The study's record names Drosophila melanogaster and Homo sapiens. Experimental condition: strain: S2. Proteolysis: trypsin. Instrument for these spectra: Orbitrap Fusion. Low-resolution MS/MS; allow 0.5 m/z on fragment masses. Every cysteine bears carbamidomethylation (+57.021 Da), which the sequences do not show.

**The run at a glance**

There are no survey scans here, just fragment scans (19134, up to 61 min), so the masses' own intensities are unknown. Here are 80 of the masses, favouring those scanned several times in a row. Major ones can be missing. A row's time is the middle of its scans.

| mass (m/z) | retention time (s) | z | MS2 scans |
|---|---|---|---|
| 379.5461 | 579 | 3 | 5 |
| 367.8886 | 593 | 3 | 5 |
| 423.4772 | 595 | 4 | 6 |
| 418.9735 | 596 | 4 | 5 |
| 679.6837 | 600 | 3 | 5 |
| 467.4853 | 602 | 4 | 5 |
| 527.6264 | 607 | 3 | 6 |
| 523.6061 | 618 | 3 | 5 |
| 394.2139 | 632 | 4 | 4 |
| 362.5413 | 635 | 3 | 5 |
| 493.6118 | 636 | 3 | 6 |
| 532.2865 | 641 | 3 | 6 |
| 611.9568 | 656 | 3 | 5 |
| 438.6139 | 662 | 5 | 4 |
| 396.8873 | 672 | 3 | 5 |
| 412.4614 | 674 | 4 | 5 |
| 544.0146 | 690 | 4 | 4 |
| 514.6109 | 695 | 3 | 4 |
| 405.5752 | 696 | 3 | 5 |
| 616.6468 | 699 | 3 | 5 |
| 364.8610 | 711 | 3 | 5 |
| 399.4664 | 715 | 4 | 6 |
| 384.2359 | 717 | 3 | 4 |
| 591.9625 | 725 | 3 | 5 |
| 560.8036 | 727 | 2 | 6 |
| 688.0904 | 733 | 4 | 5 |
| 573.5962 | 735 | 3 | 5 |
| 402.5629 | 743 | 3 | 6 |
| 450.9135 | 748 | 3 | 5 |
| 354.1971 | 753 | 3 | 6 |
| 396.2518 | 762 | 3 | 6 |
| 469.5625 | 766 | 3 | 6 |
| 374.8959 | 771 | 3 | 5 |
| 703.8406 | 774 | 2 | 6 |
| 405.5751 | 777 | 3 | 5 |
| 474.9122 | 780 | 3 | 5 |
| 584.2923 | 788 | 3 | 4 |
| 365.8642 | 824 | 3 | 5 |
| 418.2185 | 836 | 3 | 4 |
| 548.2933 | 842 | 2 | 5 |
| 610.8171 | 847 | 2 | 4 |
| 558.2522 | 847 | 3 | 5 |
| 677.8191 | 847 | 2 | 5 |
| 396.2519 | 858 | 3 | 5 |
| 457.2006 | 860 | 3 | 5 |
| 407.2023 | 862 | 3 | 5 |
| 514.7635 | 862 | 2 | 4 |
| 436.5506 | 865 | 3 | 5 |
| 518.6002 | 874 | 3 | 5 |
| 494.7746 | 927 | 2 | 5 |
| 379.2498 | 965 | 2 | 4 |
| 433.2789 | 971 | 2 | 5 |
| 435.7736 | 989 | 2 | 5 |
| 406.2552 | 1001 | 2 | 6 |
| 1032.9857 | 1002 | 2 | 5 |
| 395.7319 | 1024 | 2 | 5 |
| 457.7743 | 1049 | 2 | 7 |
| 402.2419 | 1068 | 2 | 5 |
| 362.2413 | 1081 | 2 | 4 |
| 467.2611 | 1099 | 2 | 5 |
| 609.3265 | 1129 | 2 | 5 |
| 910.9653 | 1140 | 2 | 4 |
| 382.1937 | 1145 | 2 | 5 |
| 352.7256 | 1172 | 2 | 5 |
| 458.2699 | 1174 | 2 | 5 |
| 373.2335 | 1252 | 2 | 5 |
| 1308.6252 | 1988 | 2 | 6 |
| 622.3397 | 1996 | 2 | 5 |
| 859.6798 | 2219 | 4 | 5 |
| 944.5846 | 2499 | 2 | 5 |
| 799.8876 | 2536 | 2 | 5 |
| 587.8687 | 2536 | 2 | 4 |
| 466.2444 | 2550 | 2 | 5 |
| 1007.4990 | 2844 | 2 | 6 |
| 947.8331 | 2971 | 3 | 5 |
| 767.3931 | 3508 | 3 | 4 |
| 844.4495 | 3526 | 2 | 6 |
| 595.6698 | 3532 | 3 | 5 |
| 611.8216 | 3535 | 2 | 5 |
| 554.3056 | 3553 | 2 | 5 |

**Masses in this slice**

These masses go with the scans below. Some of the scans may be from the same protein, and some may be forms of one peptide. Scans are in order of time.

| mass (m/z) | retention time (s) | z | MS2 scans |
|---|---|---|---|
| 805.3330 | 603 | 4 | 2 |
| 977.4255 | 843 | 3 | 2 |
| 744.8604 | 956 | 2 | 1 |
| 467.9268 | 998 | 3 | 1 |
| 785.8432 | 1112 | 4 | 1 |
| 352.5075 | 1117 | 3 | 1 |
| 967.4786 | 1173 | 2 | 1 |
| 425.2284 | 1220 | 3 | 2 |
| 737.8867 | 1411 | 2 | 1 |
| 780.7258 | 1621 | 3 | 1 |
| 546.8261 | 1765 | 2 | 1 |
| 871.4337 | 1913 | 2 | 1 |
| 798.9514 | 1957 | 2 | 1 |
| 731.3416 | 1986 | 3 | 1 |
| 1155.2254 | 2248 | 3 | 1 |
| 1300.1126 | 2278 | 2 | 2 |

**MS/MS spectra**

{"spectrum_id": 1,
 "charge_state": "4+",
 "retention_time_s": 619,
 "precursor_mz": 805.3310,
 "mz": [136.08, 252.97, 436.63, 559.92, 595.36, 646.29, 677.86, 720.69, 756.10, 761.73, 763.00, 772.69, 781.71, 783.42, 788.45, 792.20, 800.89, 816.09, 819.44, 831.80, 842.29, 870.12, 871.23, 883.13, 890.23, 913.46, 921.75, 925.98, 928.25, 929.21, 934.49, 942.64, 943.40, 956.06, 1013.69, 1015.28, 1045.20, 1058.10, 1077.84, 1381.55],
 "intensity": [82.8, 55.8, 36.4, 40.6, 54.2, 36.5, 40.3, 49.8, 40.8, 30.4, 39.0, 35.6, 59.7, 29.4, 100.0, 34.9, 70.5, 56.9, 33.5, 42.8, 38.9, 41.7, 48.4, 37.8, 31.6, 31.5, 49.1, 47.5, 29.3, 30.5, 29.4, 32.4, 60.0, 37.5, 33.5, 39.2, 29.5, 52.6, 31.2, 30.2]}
Assigned peaks: 559.92 y(5); 595.36 y(10)^2; 720.69 y(12)^2; 943.40 y(16)^2; 783.42 y(20)^3; 252.97 b(2); 870.12 b(10); 788.45 b(16)^2; 136.08 imm Y
Candidates, best first:
#1 DHSTGGGNSGYADNNESNNHWNNSQGDGRR via the M+1 peak - long shot, 30%
#2 DHSTGGGNSGYADNNESN[+0.9840]NHWNNSQGDGRR - long shot, 15%
#3 DHSTGGGNSGYADNN[+0.9840]ESNNHWNNSQGDGRR - long shot, 10%
#4 DHSTGGGNSGYADN[+0.9840]NESNNHWNNSQGDGRR - long shot, 10%

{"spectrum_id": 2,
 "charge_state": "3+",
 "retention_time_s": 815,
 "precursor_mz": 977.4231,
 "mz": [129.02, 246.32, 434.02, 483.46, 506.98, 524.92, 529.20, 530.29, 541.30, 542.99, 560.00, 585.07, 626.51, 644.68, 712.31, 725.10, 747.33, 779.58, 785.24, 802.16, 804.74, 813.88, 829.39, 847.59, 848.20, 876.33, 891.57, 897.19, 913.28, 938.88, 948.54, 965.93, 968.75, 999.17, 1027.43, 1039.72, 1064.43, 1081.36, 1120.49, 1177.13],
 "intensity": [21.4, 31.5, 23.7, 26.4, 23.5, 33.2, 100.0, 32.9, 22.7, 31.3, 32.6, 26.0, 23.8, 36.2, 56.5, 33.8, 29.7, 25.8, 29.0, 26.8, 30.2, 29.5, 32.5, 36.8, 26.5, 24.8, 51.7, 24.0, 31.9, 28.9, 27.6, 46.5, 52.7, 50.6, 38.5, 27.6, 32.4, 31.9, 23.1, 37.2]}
Assigned peaks: none
Candidates, best first: no reliable match

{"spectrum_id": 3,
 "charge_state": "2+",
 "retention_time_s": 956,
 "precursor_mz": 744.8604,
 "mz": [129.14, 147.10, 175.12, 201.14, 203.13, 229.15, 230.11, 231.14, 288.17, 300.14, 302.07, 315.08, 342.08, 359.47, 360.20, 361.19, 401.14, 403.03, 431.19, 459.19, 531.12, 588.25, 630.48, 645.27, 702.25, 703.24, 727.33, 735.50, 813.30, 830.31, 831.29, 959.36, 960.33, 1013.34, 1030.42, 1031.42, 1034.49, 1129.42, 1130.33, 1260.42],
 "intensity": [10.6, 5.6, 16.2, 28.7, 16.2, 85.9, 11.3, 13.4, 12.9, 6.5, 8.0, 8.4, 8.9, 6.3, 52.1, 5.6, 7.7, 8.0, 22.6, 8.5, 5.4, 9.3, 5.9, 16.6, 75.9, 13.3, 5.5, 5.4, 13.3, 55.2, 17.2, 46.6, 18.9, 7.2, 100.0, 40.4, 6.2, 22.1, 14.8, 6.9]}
Assigned peaks: 175.12 y(1); 288.17 y(2); 531.12 y(4); 588.25 y(5); 645.27 y(6); 702.25 y(7); 830.31 y(8); 959.36 y(9); 1030.42 y(10); 1129.42 y(11); 1260.42 y(12); 229.15 b(2); 360.20 b(3); 459.19 b(4); 813.30 y(8)-NH3; 1013.34 y(10)-NH3; 342.08 b(3)-H2O; 201.14 a(2); 431.19 a(4); 361.19 b(3) 13C; 703.24 y(7) 13C; 831.29 y(8) 13C; 960.33 y(9) 13C; 1031.42 y(10) 13C; 1130.33 y(11) 13C
Candidates, best first:
#1 VEMVAEQGGGNEIR - near certain, 99%

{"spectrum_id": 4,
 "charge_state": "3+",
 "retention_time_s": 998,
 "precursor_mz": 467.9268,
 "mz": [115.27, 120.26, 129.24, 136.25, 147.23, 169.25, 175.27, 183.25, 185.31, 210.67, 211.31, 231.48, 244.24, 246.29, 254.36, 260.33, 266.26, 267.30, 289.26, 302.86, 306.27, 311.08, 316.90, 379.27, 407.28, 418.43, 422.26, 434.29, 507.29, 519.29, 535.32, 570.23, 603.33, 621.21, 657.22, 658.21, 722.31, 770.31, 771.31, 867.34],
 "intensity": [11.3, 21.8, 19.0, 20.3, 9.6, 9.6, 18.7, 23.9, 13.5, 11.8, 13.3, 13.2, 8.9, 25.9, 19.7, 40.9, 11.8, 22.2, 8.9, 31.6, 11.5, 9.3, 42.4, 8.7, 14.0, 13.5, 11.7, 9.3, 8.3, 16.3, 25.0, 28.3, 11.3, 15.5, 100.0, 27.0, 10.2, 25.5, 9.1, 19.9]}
Assigned peaks: 570.23 y(4); 657.22 y(5); 770.31 y(6); 867.34 y(7); 434.29 y(7)^2; 266.26 b(2); 422.26 b(4); 535.32 b(5); 316.90 b(6)^2; 507.29 a(5); 658.21 y(5) 13C; 771.31 y(6) 13C
Candidates, best first:
#1 KHGVIPLSTYMR - near certain, 99%

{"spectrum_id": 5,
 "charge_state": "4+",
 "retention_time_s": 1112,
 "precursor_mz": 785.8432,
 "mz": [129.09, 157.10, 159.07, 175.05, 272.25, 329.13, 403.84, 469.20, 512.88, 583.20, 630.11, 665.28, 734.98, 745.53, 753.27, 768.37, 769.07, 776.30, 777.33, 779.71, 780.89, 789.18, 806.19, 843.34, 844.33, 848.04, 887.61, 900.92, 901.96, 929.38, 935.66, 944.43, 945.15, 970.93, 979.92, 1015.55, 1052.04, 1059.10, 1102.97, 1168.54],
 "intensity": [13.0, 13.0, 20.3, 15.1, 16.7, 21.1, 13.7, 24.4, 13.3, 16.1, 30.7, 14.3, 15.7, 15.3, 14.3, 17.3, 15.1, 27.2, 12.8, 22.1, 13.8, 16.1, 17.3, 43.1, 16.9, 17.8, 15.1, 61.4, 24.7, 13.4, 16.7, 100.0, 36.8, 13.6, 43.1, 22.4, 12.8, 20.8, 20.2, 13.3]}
Assigned peaks: 175.05 y(1); 272.25 y(2); 630.11 y(5); 843.34 y(15)^2; 944.43 y(17)^2; 979.92 y(18)^2; 1059.10 y(20)^2; 1102.97 y(21)^2; 734.98 b(6); 806.19 b(7); 469.20 b(8)^2; 157.10 y(1)-H2O; 970.93 y(18)-H2O^2; 789.18 b(7)-NH3; 900.92 y(16)^2 or b(18)^2; 1015.55 y(8) or y(19)^2; 159.07 imm W
Candidates, best first:
#1 WSSEMNAMSSAASN[+0.9840]GSSNTSHKQEWATPR - very likely, 85%

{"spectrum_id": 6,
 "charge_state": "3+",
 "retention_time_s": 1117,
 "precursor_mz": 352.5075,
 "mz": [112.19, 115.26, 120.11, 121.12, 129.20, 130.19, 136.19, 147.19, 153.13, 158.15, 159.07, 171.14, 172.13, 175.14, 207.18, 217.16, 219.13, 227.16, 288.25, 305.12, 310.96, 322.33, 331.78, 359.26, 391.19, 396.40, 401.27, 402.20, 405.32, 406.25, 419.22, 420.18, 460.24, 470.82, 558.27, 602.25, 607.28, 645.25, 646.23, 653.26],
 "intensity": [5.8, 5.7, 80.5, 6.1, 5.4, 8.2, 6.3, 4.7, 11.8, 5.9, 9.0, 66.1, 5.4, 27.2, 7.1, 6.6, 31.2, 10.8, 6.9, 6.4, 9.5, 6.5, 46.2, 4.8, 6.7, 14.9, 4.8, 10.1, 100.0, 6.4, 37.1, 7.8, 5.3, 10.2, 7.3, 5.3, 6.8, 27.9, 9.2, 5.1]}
Assigned peaks: 175.14 y(1); 322.33 y(2); 419.22 y(3); 288.25 y(4)^2; 331.78 y(5)^2; 405.32 y(6)^2; 470.82 y(7)^2; 158.15 y(1)-NH3; 401.27 y(3)-H2O; 402.20 y(3)-NH3; 396.40 y(6)-H2O^2; 219.13 a(2); 120.11 imm F; 420.18 y(3) 13C
Candidates, best first:
#1 DMFSRPFR - near certain, 99%

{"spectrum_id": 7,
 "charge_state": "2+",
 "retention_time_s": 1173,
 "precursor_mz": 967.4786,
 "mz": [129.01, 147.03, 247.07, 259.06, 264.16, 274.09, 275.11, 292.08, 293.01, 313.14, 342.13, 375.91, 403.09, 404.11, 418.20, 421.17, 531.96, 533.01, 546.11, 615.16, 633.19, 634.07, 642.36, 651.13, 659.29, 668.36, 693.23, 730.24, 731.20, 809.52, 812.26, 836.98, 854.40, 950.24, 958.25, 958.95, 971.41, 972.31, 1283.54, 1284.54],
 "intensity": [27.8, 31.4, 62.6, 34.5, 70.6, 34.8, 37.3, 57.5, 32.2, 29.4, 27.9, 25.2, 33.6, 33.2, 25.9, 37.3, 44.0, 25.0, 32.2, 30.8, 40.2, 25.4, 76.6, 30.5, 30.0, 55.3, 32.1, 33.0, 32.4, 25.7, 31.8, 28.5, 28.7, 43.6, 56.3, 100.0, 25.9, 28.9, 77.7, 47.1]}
Assigned peaks: 147.03 y(1); 418.20 y(4); 546.11 y(5); 659.29 y(6); 730.24 y(7); 971.41 y(9); 1283.54 y(12); 642.36 y(12)^2; 693.23 y(13)^2; 292.08 b(2); 421.17 b(3); 651.13 b(5); 129.01 y(1)-H2O; 274.09 b(2)-H2O; 403.09 b(3)-H2O; 531.96 b(4)-H2O; 633.19 b(5)-H2O; 264.16 a(2); 958.25 parent-H2O^2; 1284.54 y(12) 13C
Candidates, best first:
#1 QYEETPSQQLALQEAAK - near certain, 99%

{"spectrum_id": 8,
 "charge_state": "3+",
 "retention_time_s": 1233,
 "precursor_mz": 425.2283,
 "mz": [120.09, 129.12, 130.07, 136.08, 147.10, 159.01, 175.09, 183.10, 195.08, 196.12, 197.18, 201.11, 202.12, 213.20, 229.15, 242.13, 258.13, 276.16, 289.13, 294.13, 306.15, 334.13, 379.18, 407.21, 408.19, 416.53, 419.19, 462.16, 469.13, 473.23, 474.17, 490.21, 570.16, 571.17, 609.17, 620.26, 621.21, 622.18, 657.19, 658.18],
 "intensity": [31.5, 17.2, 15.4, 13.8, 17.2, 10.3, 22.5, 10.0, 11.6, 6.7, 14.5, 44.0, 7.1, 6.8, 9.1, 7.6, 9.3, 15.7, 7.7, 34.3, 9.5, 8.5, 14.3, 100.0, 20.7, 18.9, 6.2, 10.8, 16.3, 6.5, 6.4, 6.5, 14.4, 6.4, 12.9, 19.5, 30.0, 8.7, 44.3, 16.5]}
Against scan 4, this peptide measures about 128.10 Da lighter. The peaks in common include that scan's y(4) and y(5). Moved by the same mass: scan 4's b(4) to 294.13 (b(3) here), b(5) to 407.21 (b(4) here).
Assigned peaks: 175.09 y(1); 306.15 y(2); 469.13 y(3); 570.16 y(4); 657.19 y(5); 195.08 b(2); 294.13 b(3); 407.21 b(4); 289.13 y(2)-NH3; 276.16 b(3)-H2O; 379.18 a(4); 419.19 parent-H2O^3; 136.08 imm Y; 408.19 b(4) 13C; 571.17 y(4) 13C; 658.18 y(5) 13C
Candidates, best first:
#1 HGVIPLSTYMR - near certain, 99%

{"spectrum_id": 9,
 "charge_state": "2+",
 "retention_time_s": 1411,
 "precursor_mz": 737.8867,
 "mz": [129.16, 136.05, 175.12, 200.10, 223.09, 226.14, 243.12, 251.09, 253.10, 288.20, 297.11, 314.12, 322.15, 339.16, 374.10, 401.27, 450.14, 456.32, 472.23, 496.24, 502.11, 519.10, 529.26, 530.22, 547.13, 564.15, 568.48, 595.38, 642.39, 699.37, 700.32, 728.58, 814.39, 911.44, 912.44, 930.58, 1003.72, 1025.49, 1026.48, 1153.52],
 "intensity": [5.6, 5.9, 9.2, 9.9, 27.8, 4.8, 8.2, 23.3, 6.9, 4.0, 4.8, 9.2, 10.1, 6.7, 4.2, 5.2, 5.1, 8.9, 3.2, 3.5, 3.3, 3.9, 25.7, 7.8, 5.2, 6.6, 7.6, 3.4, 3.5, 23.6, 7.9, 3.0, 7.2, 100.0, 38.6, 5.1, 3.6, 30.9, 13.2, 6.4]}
Assigned peaks: none
Candidates, best first: unknown

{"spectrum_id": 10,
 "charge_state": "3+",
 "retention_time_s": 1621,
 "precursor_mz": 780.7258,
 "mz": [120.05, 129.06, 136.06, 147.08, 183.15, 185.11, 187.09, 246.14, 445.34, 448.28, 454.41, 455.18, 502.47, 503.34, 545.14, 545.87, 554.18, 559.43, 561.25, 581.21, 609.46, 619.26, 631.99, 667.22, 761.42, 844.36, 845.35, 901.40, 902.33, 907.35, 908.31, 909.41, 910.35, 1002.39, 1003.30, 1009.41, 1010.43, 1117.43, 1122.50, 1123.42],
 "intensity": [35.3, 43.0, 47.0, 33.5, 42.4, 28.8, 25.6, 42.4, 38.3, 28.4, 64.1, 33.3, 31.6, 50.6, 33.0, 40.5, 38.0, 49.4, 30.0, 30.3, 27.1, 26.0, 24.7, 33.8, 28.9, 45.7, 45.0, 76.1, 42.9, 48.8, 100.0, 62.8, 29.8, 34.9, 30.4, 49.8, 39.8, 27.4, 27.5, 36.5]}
Assigned peaks: 448.28 y(3); 561.25 y(4); 844.36 y(6); 901.40 y(7); 1002.39 y(8); 609.46 y(10)^2; 554.18 b(5); 667.22 b(6); 1123.42 b(11); 619.26 b(12)^2; 902.33 y(7) 13C
Candidates, best first:
#1 TMHALIAQGAENTTGPWLCLR - near certain, 99%

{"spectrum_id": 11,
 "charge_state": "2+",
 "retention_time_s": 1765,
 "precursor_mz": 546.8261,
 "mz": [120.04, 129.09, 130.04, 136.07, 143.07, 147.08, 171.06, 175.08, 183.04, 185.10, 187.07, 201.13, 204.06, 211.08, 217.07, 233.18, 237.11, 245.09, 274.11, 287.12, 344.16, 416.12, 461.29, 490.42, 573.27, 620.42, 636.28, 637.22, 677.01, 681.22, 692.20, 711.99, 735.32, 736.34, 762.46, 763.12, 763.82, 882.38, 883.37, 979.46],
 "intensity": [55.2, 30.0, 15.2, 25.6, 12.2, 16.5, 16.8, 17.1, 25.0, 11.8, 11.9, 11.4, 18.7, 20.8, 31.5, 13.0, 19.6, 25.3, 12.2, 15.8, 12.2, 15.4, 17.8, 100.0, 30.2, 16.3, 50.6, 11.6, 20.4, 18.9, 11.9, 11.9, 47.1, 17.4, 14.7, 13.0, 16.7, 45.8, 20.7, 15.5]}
Assigned peaks: 147.08 y(1); 204.06 y(2); 416.12 y(4); 636.28 y(6); 735.32 y(7); 882.38 y(8); 979.46 y(9); 490.42 y(9)^2; 211.08 b(2); 129.09 y(1)-H2O; 187.07 y(2)-NH3; 183.04 a(2); 120.04 imm F; 136.07 imm Y; 637.22 y(6) 13C; 736.34 y(7) 13C; 883.37 y(8) 13C
Candidates, best first:
#1 LPFVGYLVGK - near certain, 99%

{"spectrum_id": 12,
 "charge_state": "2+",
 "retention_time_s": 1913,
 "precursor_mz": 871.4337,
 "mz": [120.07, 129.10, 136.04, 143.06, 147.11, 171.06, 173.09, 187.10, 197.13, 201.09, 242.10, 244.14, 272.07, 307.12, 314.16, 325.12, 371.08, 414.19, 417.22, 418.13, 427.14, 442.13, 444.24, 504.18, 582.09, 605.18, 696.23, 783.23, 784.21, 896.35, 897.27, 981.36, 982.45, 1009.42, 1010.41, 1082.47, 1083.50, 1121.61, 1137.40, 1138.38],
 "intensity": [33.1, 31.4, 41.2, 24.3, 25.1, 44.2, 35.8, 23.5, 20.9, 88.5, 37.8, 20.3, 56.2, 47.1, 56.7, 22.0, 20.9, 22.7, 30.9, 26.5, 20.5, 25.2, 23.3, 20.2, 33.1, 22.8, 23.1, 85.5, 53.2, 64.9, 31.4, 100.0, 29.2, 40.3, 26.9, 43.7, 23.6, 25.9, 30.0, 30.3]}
Assigned peaks: 147.11 y(1); 307.12 y(2); 582.09 y(4); 696.23 y(5); 783.23 y(6); 896.35 y(7); 1009.42 y(8); 1137.40 y(9); 171.06 b(2); 242.10 b(3); 371.08 b(4); 442.13 b(5); 605.18 b(6); 129.10 y(1)-H2O; 143.06 a(2); 414.19 a(5); 120.07 imm F; 136.04 imm Y; 784.21 y(6) 13C; 897.27 y(7) 13C; 1010.41 y(8) 13C
Candidates, best first:
#1 GLAEAYQLLSNFQCK - near certain, 99%

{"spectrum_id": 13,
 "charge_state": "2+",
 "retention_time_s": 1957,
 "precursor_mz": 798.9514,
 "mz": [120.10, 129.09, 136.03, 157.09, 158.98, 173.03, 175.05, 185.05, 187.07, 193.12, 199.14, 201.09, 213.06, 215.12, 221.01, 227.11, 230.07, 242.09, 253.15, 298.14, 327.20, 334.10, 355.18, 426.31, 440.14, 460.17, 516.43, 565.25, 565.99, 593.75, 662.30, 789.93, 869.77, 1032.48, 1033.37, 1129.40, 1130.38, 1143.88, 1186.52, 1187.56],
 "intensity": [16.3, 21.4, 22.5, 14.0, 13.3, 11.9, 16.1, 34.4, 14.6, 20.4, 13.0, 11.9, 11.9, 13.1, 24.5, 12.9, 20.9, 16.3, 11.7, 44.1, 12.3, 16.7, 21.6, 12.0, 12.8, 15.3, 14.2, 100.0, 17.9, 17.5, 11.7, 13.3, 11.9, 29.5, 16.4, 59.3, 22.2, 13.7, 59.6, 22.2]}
Assigned peaks: 175.05 y(1); 662.30 y(5); 1032.48 y(8); 1129.40 y(9); 1186.52 y(10); 593.75 y(10)^2; 185.05 b(2); 298.14 b(3); 157.09 a(2); 565.25 b(6) or y(9)^2; 789.93 parent-H2O^2; 1033.37 y(8) 13C; 1130.38 y(9) 13C; 1187.56 y(10) 13C
Candidates, best first:
#1 ALILGPPCLITCLR - near certain, 99%

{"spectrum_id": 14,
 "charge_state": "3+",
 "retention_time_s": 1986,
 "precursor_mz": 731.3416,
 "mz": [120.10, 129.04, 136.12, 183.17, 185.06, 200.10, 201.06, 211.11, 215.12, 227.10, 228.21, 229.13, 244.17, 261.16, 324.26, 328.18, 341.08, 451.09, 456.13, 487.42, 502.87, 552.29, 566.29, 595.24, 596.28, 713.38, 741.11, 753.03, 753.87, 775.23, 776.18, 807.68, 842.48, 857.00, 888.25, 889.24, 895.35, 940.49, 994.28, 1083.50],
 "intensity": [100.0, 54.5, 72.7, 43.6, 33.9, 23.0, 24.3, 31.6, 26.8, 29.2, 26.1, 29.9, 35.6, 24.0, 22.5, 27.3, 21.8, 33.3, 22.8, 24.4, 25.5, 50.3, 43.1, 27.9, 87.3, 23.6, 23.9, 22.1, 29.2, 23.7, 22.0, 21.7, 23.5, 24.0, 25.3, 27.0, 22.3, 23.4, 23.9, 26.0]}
Assigned peaks: none
Candidates, best first: unknown

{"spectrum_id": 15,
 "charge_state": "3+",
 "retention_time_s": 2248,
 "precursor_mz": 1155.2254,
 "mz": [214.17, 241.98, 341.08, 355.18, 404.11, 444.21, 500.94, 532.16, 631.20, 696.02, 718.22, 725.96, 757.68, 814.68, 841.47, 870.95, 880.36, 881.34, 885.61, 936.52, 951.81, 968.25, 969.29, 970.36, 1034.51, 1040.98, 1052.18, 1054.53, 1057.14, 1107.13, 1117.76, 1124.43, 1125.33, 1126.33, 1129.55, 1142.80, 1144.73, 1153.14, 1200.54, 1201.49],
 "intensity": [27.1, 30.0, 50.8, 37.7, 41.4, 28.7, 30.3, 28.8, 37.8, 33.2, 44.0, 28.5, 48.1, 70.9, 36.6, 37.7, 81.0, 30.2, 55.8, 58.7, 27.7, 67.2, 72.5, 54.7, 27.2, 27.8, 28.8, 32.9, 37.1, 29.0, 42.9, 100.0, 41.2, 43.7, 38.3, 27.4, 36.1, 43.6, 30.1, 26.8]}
Assigned peaks: 404.11 y(3); 631.20 y(5); 718.22 y(6); 881.34 y(7); 968.25 y(8); 1124.43 y(10); 1200.54 b(10); 880.36 b(15)^2; 936.52 b(16)^2; 1057.14 b(18)^2; 870.95 b(15)-H2O^2; 1125.33 y(10) 13C; 1201.49 b(10) 13C
Candidates, best first:
#1 LDEIREEGEESPNEMLIQLLGVSYSNLNDR via the M+1 peak - toss-up, 45%
#2 LDEIREEGEESPN[+0.9840]EMLIQLLGVSYSNLNDR - toss-up, 40%
#3 LDEIREEGEESPNEMLIQ[+0.9840]LLGVSYSNLNDR - long shot, 5%

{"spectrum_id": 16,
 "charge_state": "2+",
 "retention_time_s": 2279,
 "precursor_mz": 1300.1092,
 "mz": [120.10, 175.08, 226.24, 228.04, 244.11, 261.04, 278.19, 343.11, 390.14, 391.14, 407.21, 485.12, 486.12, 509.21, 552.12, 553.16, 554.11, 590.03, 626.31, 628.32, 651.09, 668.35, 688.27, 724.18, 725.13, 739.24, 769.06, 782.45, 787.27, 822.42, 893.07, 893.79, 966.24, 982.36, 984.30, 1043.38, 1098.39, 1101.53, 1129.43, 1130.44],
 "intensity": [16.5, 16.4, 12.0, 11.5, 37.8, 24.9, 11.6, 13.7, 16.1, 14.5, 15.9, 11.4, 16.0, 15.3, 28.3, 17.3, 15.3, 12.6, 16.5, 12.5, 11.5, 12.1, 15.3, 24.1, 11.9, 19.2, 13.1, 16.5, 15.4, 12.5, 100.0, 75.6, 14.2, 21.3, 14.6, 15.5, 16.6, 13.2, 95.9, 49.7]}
Assigned peaks: 278.19 y(2); 966.24 y(9); 228.04 b(2); 486.12 b(4); 688.27 b(6); 261.04 y(2)-NH3; 120.10 imm F
Candidates, best first:
#1 VQEETTLVDDPFQMKTGGMVDMK - very likely, 85%
#2 LFEYGGFPPESNYLFLGDYVDR via the M+1 peak - long shot, 10%

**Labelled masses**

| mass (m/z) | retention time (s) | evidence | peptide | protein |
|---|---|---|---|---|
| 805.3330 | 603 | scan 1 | DHSTGGGNSGYADNNESNNHWNNSQGDGRR via the M+1 peak (only a guess) | Capr, if the peptide is right |
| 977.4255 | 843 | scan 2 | unassigned | - |
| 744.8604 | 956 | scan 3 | VEMVAEQGGGNEIR | Zif |
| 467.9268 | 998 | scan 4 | KHGVIPLSTYMR | RpL21 |
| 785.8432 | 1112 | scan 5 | WSSEMNAMSSAASN[+0.9840]GSSNTSHKQEWATPR | Capr |
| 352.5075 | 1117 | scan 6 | DMFSRPFR | RpL21 |
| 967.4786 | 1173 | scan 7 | QYEETPSQQLALQEAAK | Zif |
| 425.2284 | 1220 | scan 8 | HGVIPLSTYMR | RpL21 |
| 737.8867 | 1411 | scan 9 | unassigned | - |
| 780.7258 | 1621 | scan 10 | TMHALIAQGAENTTGPWLCLR | Cp190 |
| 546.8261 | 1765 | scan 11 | LPFVGYLVGK | mus101-RA |
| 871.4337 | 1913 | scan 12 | GLAEAYQLLSNFQCK | Cdc27 |
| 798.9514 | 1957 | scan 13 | ALILGPPCLITCLR | mus101-RA |
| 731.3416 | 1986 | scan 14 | unassigned | - |
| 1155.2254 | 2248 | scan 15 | LDEIREEGEESPNEMLIQLLGVSYSNLNDR via the M+1 peak (uncertain) | Zif |
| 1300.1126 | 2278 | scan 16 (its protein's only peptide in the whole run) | VQEETTLVDDPFQMKTGGMVDMK | C9orf78 (rests on one peptide) |

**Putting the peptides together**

- Scans 3, 7 and 15: 3 peptides of LD25151p (Zif, Q9VI24). These scans cover residues 23-52, 179-195 and 371-384 of its 388 residues.
- Scans 4, 6 and 8: 3 peptides of Large ribosomal subunit protein eL21 (RpL21, Q9V9M7). These scans cover residues 13-32 of its 159 residues.
- Scans 11 and 13: 2 peptides of FI23710p1 (mus101-RA, A0A0C5KMR8). These scans cover residues 113-126 and 806-815 of its 1446 residues.